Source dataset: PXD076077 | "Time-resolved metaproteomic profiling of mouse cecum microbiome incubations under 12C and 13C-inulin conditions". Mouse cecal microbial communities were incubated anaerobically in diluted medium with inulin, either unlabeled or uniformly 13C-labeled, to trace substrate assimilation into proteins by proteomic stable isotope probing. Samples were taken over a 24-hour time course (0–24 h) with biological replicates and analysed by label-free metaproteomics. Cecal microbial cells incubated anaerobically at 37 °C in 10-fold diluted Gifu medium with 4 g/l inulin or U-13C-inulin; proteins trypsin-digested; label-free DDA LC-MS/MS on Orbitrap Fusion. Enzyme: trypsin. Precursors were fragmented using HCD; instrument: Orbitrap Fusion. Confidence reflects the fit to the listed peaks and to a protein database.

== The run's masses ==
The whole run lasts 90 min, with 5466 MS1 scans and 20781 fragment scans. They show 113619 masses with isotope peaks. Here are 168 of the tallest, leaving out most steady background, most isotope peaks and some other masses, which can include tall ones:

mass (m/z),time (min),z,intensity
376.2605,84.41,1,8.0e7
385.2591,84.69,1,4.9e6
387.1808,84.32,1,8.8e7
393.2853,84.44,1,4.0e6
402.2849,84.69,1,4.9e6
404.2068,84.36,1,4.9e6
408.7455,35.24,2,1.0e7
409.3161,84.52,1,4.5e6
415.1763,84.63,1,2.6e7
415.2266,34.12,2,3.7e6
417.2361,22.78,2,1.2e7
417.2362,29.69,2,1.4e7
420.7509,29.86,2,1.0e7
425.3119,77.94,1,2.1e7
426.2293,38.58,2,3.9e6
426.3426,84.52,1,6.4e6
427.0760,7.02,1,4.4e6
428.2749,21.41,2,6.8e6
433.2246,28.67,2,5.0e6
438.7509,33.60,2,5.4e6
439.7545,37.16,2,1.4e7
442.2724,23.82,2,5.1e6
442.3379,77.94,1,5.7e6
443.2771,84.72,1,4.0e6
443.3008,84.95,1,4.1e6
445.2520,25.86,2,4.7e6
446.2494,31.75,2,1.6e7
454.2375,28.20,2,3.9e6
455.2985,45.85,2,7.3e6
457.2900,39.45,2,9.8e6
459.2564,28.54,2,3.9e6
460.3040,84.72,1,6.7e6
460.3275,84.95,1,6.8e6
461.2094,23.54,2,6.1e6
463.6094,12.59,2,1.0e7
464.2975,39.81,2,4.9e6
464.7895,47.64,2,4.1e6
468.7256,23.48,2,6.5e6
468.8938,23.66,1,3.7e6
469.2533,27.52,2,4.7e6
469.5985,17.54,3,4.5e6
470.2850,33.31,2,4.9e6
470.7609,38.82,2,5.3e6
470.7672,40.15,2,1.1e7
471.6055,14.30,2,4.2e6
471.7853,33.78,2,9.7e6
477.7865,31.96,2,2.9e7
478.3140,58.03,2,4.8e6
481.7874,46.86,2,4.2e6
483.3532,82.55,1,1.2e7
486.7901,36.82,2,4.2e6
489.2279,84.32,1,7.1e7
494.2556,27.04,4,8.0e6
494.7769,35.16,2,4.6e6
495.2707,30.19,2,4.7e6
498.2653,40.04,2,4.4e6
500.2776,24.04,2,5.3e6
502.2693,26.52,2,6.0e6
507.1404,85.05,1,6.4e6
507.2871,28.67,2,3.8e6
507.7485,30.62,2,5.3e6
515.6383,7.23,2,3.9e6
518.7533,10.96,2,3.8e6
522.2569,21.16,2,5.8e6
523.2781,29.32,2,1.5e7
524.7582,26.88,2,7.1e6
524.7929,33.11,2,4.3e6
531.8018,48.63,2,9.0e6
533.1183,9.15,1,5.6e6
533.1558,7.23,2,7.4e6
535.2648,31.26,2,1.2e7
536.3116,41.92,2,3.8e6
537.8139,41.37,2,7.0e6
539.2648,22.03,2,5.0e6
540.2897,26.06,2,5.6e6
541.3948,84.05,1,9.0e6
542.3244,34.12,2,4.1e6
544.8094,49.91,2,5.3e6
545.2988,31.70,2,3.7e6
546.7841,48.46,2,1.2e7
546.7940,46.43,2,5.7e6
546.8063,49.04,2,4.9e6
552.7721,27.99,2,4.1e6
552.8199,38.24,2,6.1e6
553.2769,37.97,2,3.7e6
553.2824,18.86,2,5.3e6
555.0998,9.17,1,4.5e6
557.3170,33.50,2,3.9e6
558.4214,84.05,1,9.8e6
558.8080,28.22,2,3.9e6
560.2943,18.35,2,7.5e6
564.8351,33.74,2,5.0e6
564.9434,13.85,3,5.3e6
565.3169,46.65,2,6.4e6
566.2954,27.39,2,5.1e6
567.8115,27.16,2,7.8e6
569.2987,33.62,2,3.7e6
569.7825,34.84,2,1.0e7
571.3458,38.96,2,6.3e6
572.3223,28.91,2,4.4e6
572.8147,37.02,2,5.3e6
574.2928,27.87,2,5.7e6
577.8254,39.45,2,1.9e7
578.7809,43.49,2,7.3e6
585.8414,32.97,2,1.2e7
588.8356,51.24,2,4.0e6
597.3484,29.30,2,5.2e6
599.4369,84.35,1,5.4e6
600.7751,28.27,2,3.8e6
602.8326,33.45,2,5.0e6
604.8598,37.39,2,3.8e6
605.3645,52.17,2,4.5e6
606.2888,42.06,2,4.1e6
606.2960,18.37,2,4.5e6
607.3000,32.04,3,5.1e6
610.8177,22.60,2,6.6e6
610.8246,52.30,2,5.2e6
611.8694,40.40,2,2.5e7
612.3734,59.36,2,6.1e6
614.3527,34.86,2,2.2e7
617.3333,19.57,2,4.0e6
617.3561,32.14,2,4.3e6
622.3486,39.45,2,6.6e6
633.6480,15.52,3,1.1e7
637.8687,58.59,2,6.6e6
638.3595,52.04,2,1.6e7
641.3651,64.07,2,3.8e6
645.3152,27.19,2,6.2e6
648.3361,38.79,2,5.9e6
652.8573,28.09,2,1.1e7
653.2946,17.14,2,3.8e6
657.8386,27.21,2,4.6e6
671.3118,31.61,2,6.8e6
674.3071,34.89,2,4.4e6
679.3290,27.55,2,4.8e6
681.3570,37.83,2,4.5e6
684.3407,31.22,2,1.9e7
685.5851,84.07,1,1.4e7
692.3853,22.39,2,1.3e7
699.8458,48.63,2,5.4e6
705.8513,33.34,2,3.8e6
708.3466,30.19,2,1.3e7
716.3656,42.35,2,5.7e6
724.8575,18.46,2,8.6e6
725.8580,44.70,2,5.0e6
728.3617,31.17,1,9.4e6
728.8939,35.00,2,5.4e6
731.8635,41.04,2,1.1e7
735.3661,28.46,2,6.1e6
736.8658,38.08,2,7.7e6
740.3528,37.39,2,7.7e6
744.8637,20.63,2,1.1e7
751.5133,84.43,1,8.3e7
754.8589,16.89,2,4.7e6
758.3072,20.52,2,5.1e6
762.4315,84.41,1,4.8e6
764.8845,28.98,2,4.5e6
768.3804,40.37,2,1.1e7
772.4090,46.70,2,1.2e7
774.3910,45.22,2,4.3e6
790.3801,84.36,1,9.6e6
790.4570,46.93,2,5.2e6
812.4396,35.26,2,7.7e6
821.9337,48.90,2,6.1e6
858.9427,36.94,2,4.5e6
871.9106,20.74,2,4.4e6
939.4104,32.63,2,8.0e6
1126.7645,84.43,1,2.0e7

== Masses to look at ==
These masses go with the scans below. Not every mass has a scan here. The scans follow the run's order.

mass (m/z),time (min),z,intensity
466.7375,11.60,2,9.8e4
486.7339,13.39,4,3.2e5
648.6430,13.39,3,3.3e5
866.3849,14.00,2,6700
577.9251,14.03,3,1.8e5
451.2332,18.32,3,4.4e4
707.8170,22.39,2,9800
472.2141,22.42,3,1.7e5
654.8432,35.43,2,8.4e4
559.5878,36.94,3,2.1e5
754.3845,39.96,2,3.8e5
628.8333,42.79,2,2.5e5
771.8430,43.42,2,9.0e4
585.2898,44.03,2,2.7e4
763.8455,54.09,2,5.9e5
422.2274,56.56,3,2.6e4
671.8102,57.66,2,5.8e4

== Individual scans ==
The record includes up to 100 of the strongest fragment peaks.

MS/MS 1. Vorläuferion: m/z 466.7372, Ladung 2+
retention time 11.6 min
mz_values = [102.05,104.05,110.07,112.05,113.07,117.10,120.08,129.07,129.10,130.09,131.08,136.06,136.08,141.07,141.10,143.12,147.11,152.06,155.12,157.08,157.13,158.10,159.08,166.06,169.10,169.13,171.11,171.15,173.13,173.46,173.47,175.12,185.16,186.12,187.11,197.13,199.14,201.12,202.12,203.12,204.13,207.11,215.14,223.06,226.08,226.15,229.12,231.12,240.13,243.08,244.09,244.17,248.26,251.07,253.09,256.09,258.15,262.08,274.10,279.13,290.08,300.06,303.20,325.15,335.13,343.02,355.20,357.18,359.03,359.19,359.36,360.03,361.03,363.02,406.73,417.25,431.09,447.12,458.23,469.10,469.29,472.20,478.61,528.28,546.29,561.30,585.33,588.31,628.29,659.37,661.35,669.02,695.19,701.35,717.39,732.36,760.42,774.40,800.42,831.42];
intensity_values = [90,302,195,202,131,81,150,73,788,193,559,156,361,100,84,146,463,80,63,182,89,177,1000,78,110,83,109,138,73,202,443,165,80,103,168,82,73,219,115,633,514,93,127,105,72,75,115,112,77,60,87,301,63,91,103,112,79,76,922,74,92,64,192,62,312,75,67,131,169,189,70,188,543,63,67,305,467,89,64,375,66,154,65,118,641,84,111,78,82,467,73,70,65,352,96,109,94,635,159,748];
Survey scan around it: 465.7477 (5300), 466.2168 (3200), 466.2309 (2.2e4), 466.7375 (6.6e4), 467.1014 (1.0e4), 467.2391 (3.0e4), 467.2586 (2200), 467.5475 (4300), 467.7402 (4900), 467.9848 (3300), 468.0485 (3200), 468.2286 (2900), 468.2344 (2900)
Rank 1: TGDIENVGK
Certainty: very strong
Other candidates: none
Marked peaks: 102.05 -> imm(E), 129.10 -> y1-H2O, 130.09 -> y1-NH3, 131.08 -> a2, 141.07 -> b2-H2O, 147.11 -> y1, 159.08 -> b2, 186.12 -> y2-H2O, 187.11 -> y2-NH3, 204.13 -> y2, 256.09 -> b3-H2O, 274.10 -> b3, 303.20 -> y3, 357.18 -> IEN internal, 417.25 -> y4, 458.23 -> precursor-NH3++, 472.20 -> DIEN internal, 528.28 -> y5-H2O, 546.29 -> y5, 659.37 -> y6, 774.40 -> y7, 831.42 -> y8

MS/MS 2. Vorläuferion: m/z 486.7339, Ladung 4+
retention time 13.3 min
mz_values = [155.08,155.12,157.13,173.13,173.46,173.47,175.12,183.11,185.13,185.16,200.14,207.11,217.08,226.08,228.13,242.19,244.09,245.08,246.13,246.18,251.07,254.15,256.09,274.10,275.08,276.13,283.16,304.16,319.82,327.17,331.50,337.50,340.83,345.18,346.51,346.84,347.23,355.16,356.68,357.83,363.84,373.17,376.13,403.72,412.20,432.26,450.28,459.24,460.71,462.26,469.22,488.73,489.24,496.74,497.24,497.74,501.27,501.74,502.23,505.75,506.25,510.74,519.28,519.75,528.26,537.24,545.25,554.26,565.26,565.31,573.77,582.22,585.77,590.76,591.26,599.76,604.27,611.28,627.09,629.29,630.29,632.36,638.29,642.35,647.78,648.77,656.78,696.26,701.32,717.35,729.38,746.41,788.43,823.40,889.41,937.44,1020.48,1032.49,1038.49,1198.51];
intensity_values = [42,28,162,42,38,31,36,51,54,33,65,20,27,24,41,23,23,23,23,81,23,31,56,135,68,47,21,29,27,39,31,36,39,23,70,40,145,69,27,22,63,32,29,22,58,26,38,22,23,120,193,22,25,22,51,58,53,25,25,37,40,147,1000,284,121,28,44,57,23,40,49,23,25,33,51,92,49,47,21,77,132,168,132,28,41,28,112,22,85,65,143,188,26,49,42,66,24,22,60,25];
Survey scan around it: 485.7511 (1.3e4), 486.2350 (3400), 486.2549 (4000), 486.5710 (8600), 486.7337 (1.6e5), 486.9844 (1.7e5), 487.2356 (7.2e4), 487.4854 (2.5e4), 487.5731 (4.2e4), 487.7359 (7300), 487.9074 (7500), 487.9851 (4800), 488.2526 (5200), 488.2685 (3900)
Rank 1: LKAHDENNDC(+57.02)NIGDTVK isolated at M+1
Certainty: strong
Other candidates: none
Marked peaks: 242.19 -> b2, 246.18 -> y2, 256.09 -> GDT-H2O internal, 274.10 -> GDT internal, 283.16 -> b5++, 347.23 -> y3, 373.17 -> GDTV internal, 450.28 -> b4, 462.26 -> y4, 501.27 -> y5-H2O, 502.23 -> y9-H2O++, 519.28 -> y5, 565.31 -> b5, 632.36 -> y6, 729.38 -> y7-NH3, 746.41 -> y7, 889.41 -> y8-NH3

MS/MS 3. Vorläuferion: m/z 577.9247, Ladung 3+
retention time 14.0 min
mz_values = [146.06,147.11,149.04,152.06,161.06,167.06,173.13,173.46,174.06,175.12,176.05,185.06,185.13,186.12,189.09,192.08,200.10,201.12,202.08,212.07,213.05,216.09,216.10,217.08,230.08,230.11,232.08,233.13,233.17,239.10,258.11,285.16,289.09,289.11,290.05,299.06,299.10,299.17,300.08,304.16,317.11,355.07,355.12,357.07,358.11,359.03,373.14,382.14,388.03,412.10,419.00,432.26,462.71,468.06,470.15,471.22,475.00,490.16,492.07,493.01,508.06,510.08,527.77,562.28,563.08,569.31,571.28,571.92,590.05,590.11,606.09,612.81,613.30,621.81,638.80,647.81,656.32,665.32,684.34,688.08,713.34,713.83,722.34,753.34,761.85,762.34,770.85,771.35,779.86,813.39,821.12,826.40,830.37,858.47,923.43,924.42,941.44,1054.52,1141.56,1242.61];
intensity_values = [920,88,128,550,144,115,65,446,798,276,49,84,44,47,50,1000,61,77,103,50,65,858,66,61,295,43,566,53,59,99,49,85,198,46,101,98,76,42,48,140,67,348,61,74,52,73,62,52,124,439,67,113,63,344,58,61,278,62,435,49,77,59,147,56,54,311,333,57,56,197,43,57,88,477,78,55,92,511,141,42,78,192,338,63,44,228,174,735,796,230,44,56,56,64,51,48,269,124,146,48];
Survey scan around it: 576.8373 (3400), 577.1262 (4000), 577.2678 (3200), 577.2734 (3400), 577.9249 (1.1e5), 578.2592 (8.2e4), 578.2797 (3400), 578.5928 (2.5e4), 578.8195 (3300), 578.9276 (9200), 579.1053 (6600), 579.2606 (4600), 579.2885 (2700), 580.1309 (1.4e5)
Rank 1: (+42.01)-MDNSTSLQEDHKER
Certainty: very strong
Other candidates: none
Marked peaks: 146.06 -> a1, 173.13 -> SL-CO internal, 174.06 -> b1, 175.12 -> y1, 189.09 -> ST internal, 201.12 -> SL internal, 202.08 -> NS internal, 230.08 -> DN internal, 230.11 -> QE-CO internal, 258.11 -> QE internal, 285.16 -> y4++, 289.09 -> b2, 299.10 -> DNS-H2O internal, 304.16 -> y2, 317.11 -> DNS internal, 355.12 -> QED-H2O internal, 373.14 -> QED internal, 382.14 -> EDH internal, 432.26 -> y3, 462.71 -> y7-NH3++, 471.22 -> y7++, 490.16 -> b4, 527.77 -> y8++, 562.28 -> y9-H2O++, 569.31 -> y4, 571.28 -> y9++, 571.92 -> precursor-H2O+++, 612.81 -> y10-H2O++, 621.81 -> y10++, 656.32 -> y11-H2O++, 665.32 -> y11++, 684.34 -> y5, 713.34 -> y12-H2O++, 713.83 -> y12-NH3++, 722.34 -> y12++, 770.85 -> y13-H2O++, 771.35 -> y13-NH3++, 779.86 -> y13++, 813.39 -> y6, 923.43 -> y7-H2O, 924.42 -> y7-NH3, 941.44 -> y7, 1054.52 -> y8, 1141.56 -> y9, 1242.61 -> y10

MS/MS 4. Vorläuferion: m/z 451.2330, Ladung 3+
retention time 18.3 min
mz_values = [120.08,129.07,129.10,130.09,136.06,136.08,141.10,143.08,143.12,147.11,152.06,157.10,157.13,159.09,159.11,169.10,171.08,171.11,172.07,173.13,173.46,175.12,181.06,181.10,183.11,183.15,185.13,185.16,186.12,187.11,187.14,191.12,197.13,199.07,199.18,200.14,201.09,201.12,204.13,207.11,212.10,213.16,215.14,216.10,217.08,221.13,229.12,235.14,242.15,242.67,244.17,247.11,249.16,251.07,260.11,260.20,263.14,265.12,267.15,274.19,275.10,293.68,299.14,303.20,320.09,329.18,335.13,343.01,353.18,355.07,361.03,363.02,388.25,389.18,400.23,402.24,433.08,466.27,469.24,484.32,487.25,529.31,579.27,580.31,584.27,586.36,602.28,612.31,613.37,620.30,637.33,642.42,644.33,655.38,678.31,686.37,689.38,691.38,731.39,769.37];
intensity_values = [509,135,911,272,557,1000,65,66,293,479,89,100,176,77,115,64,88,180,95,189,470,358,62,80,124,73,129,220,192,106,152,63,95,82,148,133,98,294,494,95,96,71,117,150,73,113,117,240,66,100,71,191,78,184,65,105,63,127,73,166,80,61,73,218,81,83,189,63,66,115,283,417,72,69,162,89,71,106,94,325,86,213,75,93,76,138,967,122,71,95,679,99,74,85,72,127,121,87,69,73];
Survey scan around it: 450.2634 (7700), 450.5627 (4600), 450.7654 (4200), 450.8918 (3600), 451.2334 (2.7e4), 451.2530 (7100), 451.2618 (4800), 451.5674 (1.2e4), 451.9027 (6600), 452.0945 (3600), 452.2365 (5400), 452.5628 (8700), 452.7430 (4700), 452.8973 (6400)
Rank 1: KAEGTDIGNYVGK
Certainty: very strong
Other candidates: none
Marked peaks: 129.10 -> y1-H2O, 130.09 -> y1-NH3, 136.08 -> imm(Y), 147.11 -> y1, 183.11 -> b2-NH3, 186.12 -> y2-H2O, 187.11 -> y2-NH3, 200.14 -> b2, 204.13 -> y2, 303.20 -> y3, 329.18 -> b3, 335.13 -> GNY internal, 466.27 -> y4, 469.24 -> b5-H2O, 487.25 -> b5, 580.31 -> y5, 584.27 -> b6-H2O, 602.28 -> b6, 620.30 -> y6-NH3, 637.33 -> y6

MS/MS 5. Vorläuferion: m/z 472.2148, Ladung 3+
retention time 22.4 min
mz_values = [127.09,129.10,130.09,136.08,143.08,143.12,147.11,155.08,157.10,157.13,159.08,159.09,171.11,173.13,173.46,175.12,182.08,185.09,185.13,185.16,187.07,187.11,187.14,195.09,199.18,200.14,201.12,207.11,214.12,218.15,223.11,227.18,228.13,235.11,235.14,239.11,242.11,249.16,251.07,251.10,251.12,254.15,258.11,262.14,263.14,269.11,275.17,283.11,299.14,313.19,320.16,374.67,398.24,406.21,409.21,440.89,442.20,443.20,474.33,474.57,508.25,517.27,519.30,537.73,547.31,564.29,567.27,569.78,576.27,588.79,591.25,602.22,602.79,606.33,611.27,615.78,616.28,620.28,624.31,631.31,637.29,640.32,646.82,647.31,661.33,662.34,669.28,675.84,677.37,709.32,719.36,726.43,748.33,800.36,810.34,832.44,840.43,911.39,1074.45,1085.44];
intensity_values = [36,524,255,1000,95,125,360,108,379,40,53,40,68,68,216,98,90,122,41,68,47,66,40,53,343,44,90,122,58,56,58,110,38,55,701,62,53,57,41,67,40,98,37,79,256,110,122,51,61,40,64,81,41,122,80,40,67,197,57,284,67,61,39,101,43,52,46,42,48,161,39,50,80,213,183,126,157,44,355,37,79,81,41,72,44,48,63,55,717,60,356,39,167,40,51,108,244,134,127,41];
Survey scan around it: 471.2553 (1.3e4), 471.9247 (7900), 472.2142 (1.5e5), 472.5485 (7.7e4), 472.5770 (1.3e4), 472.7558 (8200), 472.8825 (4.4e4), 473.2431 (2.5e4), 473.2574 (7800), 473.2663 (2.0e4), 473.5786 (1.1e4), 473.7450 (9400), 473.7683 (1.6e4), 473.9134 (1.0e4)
Rank 1: SPGVYYHSDFDK
Certainty: very strong
Other candidates: none
Marked peaks: 129.10 -> y1-H2O, 130.09 -> y1-NH3, 136.08 -> imm(Y), 147.11 -> y1, 157.10 -> a2, 185.09 -> b2, 214.12 -> a3, 242.11 -> b3, 254.15 -> PGV internal, 262.14 -> y2, 320.16 -> GVY internal, 374.67 -> y6++, 409.21 -> y3, 443.20 -> y11+++, 537.73 -> y8++, 611.27 -> y5, 615.78 -> y10++, 616.28 -> y10++ M+1, 748.33 -> y6, 911.39 -> y7, 1074.45 -> y8

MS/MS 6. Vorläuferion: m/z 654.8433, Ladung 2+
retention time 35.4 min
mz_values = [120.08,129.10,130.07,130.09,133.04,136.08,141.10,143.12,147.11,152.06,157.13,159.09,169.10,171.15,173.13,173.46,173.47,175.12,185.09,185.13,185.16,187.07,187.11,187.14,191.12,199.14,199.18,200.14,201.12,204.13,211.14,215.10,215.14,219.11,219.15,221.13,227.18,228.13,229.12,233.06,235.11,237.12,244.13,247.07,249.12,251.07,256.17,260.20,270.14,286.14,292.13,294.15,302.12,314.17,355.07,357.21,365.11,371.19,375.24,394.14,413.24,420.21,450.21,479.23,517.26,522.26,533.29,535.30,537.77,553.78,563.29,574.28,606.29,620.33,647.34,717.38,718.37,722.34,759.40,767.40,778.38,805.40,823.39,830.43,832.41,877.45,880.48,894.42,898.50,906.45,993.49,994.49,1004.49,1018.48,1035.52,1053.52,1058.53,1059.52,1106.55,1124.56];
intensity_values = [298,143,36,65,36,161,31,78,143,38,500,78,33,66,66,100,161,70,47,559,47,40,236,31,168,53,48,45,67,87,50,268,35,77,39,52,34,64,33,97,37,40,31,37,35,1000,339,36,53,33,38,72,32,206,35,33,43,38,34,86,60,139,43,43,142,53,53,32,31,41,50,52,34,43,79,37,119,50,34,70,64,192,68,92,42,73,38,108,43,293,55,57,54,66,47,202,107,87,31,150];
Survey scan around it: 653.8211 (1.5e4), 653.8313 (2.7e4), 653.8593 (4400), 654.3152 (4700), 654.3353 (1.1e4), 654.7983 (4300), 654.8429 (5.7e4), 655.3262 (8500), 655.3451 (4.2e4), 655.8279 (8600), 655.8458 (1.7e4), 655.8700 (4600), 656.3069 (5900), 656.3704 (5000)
Rank 1: ALAFTSANISEGK
Certainty: very strong
Other candidates: none
Marked peaks: 120.08 -> imm(F), 129.10 -> y1-H2O, 130.09 -> y1-NH3, 147.11 -> y1, 157.13 -> a2, 185.13 -> b2, 187.11 -> y2-NH3, 204.13 -> y2, 256.17 -> b3, 420.21 -> y4, 533.29 -> y5, 553.78 -> y11-H2O++, 647.34 -> y6, 718.37 -> y7, 805.40 -> y8, 906.45 -> y9, 1053.52 -> y10, 1106.55 -> y11-H2O, 1124.56 -> y11

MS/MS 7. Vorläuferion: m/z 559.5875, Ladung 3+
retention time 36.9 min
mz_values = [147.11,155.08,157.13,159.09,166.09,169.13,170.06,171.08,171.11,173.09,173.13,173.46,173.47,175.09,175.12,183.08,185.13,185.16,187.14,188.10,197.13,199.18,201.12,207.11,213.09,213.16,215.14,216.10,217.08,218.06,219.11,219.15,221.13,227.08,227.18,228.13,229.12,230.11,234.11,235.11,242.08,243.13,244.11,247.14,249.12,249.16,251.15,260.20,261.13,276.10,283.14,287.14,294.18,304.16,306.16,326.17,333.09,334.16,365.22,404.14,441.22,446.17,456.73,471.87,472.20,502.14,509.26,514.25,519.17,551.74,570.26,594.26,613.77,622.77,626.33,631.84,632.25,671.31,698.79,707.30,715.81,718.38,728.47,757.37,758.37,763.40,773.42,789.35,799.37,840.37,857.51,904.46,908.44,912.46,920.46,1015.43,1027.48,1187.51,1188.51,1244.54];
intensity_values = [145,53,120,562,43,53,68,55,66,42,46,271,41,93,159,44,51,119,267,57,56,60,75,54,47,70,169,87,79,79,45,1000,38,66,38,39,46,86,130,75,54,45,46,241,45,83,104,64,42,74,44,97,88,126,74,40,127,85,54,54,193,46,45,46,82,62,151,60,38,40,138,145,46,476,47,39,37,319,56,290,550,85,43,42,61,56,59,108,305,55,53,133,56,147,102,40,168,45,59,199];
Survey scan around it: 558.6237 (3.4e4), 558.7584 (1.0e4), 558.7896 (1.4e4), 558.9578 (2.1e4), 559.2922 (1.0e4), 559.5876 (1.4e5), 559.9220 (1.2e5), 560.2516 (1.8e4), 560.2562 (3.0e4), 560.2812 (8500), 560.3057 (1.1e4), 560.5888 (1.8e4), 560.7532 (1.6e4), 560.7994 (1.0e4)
Rank 1: VFWGC(+57.02)DLQTEHER
Certainty: very strong
Other candidates: none
Marked peaks: 159.09 -> imm(W), 175.12 -> y1, 201.12 -> DL-CO internal, 218.06 -> GC(+57.02) internal, 219.15 -> a2, 229.12 -> DL internal, 230.11 -> QT internal, 244.11 -> WG internal, 247.14 -> b2, 287.14 -> y2-NH3, 304.16 -> y2, 306.16 -> FW-CO internal, 333.09 -> GC(+57.02)D internal, 334.16 -> FW internal, 404.14 -> WGC(+57.02) internal, 441.22 -> y3, 446.17 -> GC(+57.02)DL internal, 456.73 -> y7++, 514.25 -> y8++, 519.17 -> WGC(+57.02)D internal, 570.26 -> y4, 594.26 -> y9++, 613.77 -> y10-H2O++, 622.77 -> y10++, 671.31 -> y5, 707.30 -> y11-NH3++, 715.81 -> y11++, 789.35 -> y12++, 799.37 -> y6, 912.46 -> y7, 1027.48 -> y8, 1187.51 -> y9, 1188.51 -> y9 M+1, 1244.54 -> y10

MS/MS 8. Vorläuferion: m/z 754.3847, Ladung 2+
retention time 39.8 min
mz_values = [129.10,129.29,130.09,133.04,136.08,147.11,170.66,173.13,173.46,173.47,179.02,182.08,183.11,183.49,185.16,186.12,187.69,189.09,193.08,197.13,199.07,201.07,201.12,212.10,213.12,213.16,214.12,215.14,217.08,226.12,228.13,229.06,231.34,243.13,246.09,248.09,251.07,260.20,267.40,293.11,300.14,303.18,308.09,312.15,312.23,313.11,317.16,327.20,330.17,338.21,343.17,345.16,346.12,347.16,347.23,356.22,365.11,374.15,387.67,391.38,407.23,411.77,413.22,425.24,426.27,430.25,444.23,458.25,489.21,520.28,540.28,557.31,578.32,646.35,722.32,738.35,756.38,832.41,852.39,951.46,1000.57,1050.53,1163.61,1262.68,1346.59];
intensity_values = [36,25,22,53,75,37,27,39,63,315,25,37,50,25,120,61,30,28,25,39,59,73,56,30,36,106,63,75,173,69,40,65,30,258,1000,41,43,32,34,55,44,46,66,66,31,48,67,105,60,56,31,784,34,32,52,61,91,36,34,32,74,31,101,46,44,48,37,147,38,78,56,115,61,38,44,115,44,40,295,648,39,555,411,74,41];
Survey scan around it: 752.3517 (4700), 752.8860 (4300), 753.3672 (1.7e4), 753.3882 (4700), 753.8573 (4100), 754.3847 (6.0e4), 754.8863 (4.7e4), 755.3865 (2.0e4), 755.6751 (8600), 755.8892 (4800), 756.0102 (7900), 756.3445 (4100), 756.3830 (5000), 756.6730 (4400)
Rank 1: MNVLVVNC(+57.02)GSSSLK
Certainty: very strong
Other candidates: none
Marked peaks: 129.10 -> y1-H2O, 130.09 -> y1-NH3, 133.04 -> imm(C(cam)), 147.11 -> y1, 173.13 -> SL-CO internal, 183.11 -> SL-H2O internal, 185.16 -> VL-CO internal, 186.12 -> NV-CO internal, 201.12 -> SL internal, 213.16 -> VL internal, 214.12 -> NV internal, 229.06 -> b2-NH3, 246.09 -> b2, 260.20 -> y2, 312.23 -> VLV internal, 317.16 -> a3, 327.20 -> NVL internal, 345.16 -> b3, 347.23 -> y3, 374.15 -> VNC(+57.02) internal, 426.27 -> NVLV internal, 430.25 -> a4, 458.25 -> b4, 540.28 -> b5-NH3, 557.31 -> b5, 578.32 -> y6, 738.35 -> y7, 852.39 -> y8, 951.46 -> y9, 1050.53 -> y10, 1163.61 -> y11, 1262.68 -> y12

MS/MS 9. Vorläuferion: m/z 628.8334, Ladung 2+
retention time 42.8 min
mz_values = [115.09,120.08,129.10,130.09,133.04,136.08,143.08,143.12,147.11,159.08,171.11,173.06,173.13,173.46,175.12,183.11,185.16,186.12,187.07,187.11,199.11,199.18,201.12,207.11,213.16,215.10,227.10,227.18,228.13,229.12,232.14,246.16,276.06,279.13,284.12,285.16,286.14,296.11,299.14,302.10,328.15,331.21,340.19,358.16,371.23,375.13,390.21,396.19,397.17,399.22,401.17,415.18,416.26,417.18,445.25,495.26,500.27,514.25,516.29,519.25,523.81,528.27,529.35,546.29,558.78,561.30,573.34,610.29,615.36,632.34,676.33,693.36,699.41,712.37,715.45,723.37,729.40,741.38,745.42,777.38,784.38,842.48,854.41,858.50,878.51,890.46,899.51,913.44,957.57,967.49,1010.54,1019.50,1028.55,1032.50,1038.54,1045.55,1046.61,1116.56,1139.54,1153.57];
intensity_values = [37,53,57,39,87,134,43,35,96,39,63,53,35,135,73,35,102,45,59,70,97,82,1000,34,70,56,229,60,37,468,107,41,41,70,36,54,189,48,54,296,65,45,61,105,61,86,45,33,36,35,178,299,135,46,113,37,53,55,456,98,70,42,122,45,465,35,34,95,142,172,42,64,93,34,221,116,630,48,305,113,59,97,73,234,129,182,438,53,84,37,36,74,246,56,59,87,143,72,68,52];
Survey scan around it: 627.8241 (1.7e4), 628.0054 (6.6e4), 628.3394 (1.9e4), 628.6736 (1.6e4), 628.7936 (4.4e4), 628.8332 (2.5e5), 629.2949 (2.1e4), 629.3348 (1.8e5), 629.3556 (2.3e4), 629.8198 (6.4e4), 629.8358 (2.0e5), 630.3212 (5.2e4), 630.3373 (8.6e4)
Rank 1: DIEGINVANVGR
Certainty: very strong
Other candidates: none
Marked peaks: 175.12 -> y1, 201.12 -> a2, 229.12 -> b2, 232.14 -> y2, 285.16 -> GIN internal, 331.21 -> y3, 358.16 -> b3, 397.17 -> b4-H2O, 415.18 -> b4, 445.25 -> y4, 500.27 -> a5, 516.29 -> y5, 528.27 -> b5, 615.36 -> y6, 712.37 -> y7-NH3, 723.37 -> b7-H2O, 729.40 -> y7, 741.38 -> b7, 842.48 -> y8, 899.51 -> y9, 1010.54 -> y10-H2O, 1028.55 -> y10

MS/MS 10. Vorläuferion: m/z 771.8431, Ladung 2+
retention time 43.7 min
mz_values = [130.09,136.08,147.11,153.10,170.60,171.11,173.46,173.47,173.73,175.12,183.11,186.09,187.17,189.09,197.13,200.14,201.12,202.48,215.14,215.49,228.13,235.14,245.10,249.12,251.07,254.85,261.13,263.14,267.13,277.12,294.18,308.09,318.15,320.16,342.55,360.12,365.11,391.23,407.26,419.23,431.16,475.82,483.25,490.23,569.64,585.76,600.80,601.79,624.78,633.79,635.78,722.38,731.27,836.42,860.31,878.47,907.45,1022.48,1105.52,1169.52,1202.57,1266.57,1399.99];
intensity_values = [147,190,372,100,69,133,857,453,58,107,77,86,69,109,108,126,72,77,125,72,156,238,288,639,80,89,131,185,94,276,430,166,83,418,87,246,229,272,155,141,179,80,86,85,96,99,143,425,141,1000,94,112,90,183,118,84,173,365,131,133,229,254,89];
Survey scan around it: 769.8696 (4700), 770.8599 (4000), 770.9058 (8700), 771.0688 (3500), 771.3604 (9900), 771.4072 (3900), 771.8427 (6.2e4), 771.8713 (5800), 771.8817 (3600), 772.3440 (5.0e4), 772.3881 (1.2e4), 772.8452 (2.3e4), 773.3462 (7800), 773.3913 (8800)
Rank 1: FEPM(+15.99)DANGE(+14.02)EVFK
Certainty: very weak
Other candidates: FEPM(+15.99)DANGEE(+14.02)VFK, very weak
Marked peaks, assuming the first: 130.09 -> y1-NH3, 147.11 -> y1, 249.12 -> a2, 277.12 -> b2, 294.18 -> y2, 360.12 -> PM(+15.99)D internal, 431.16 -> PM(+15.99)DA internal, 601.79 -> y11-CH4SO++, 624.78 -> y11-H2O++, 633.79 -> y11++, 722.38 -> y6, 836.42 -> y7, 907.45 -> y8, 1022.48 -> y9, 1105.52 -> y10-CH4SO, 1169.52 -> y10, 1202.57 -> y11-CH4SO, 1266.57 -> y11

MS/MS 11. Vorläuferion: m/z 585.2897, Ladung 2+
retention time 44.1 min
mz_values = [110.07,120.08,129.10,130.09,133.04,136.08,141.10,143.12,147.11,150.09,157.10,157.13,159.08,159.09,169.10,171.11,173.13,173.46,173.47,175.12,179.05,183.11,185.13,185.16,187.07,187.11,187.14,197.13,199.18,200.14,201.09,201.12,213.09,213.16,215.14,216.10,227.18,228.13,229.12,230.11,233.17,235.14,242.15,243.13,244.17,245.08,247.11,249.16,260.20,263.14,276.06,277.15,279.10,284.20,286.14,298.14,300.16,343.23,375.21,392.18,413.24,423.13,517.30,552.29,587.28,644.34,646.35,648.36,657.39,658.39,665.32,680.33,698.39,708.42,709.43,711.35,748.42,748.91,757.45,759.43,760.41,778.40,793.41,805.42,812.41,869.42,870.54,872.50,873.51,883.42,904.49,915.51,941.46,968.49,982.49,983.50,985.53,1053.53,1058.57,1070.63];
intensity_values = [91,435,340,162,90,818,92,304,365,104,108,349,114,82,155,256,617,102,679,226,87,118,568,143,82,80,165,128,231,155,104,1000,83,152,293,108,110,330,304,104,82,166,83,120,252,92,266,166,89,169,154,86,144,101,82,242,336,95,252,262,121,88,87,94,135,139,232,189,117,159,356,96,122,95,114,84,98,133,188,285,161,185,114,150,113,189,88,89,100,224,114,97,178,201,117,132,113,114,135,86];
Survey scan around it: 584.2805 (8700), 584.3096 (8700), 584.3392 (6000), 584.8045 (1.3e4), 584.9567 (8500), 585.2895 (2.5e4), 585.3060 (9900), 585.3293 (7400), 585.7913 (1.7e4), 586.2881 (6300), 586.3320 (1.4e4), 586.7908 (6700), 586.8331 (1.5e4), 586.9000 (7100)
Rank 1: not identified

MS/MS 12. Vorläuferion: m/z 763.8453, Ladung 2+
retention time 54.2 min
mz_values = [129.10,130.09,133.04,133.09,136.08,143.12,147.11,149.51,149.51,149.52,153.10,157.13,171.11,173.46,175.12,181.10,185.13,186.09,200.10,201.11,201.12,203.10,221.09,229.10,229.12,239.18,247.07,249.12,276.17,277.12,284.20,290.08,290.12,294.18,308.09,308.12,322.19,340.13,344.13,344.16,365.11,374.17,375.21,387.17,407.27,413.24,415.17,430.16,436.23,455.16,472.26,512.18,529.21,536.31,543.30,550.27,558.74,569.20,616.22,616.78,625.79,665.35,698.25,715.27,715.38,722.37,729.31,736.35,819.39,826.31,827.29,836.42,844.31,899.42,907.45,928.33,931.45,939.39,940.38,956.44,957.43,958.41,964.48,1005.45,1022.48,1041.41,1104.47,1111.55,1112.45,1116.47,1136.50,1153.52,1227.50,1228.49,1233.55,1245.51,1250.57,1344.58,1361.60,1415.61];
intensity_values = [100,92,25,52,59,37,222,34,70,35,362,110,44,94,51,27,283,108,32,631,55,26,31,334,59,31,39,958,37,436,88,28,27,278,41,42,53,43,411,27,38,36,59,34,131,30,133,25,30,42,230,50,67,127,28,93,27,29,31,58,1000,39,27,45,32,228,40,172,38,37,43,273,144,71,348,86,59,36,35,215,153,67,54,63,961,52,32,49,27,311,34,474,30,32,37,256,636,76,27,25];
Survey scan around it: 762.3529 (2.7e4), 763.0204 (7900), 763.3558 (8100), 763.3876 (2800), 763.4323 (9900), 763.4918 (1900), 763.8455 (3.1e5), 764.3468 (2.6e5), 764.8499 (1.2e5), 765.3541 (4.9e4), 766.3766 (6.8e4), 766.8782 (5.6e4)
Rank 1: FEPMDANGEE(+14.02)VFK
Certainty: very weak
Other candidates: none
Marked peaks: 129.10 -> y1-H2O, 130.09 -> y1-NH3, 147.11 -> y1, 201.11 -> PM-CO internal, 229.10 -> PM internal, 247.07 -> MD internal, 249.12 -> a2, 276.17 -> y2-H2O, 277.12 -> b2, 294.18 -> y2, 344.13 -> PMD internal, 374.17 -> b3, 415.17 -> PMDA internal, 529.21 -> PMDAN internal, 536.31 -> y4, 616.78 -> y11-H2O++, 625.79 -> y11++, 665.35 -> y5, 722.37 -> y6, 819.39 -> y7-NH3, 836.42 -> y7, 907.45 -> y8, 1005.45 -> y9-NH3, 1022.48 -> y9, 1153.52 -> y10, 1233.55 -> y11-NH3, 1250.57 -> y11, 1361.60 -> y12-H2O

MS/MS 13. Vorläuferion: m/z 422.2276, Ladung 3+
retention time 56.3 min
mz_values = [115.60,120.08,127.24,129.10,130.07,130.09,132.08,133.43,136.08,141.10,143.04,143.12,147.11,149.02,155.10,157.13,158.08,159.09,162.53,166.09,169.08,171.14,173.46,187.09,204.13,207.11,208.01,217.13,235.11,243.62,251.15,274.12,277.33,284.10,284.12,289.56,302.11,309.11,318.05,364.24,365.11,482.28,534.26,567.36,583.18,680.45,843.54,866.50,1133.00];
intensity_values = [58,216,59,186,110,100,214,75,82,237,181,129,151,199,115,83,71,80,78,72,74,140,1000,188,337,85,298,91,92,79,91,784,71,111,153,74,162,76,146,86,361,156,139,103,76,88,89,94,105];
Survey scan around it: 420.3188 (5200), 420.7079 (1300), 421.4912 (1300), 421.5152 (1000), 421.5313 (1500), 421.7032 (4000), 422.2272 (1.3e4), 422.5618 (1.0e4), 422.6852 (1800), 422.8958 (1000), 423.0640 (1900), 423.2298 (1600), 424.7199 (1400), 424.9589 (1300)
Rank 1: DWPADLHLIGK
Certainty: strong
Other candidates: none
Marked peaks: 129.10 -> y1-H2O, 130.09 -> y1-NH3, 147.11 -> y1, 159.09 -> imm(W), 204.13 -> y2, 274.12 -> a2, 284.10 -> b2-H2O, 284.12 -> PAD internal, 302.11 -> b2, 364.24 -> LHL internal, 482.28 -> y9++, 534.26 -> PADLH internal, 567.36 -> y5, 680.45 -> y6, 866.50 -> y8

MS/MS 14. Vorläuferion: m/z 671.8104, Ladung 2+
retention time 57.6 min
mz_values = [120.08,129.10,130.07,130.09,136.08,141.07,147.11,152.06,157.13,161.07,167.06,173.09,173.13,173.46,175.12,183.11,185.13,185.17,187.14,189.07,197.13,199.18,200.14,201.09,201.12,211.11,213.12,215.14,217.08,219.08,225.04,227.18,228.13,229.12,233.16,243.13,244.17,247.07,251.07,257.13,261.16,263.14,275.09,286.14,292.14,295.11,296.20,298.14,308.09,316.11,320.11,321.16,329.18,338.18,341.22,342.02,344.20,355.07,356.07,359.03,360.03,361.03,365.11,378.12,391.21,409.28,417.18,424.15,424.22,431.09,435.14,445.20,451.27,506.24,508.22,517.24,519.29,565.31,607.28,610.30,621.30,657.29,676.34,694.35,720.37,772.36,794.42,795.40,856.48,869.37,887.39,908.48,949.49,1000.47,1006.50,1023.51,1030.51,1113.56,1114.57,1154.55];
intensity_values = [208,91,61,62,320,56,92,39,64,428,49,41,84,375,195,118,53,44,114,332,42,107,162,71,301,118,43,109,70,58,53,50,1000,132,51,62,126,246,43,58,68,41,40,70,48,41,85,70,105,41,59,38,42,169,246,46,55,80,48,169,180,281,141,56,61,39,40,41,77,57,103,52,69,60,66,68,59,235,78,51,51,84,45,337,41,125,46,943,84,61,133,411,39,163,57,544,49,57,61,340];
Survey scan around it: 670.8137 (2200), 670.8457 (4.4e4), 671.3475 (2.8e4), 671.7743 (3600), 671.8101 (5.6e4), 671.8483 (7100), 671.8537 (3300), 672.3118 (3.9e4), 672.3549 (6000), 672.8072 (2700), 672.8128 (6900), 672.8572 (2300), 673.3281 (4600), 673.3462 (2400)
Rank 1: GMMDLTENLYR
Certainty: very strong
Other candidates: none
Marked peaks: 136.08 -> imm(Y), 161.07 -> a2, 175.12 -> y1, 189.07 -> b2, 320.11 -> b3, 321.16 -> y2-NH3, 338.18 -> y2, 378.12 -> MMD internal, 435.14 -> b4, 451.27 -> y3, 565.31 -> y4, 676.34 -> y5-H2O, 694.35 -> y5, 795.40 -> y6, 908.48 -> y7, 1023.51 -> y8, 1154.55 -> y9

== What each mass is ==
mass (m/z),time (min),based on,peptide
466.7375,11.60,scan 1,TGDIENVGK
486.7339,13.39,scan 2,LKAHDENNDC(+57.02)NIGDTVK isolated at M+1
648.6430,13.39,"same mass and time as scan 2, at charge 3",LKAHDENNDC(+57.02)NIGDTVK isolated at M+1
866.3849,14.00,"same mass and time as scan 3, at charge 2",(+42.01)-MDNSTSLQEDHKER
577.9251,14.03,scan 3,(+42.01)-MDNSTSLQEDHKER
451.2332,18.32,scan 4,KAEGTDIGNYVGK
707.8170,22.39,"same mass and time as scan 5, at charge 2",SPGVYYHSDFDK
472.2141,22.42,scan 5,SPGVYYHSDFDK
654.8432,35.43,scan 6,ALAFTSANISEGK
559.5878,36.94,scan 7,VFWGC(+57.02)DLQTEHER
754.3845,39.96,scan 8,MNVLVVNC(+57.02)GSSSLK
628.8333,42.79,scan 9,DIEGINVANVGR
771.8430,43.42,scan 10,FEPM(+15.99)DANGE(+14.02)EVFK (only a guess)
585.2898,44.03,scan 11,unknown
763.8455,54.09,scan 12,FEPMDANGEE(+14.02)VFK (only a guess)
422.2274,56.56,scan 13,DWPADLHLIGK
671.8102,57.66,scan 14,GMMDLTENLYR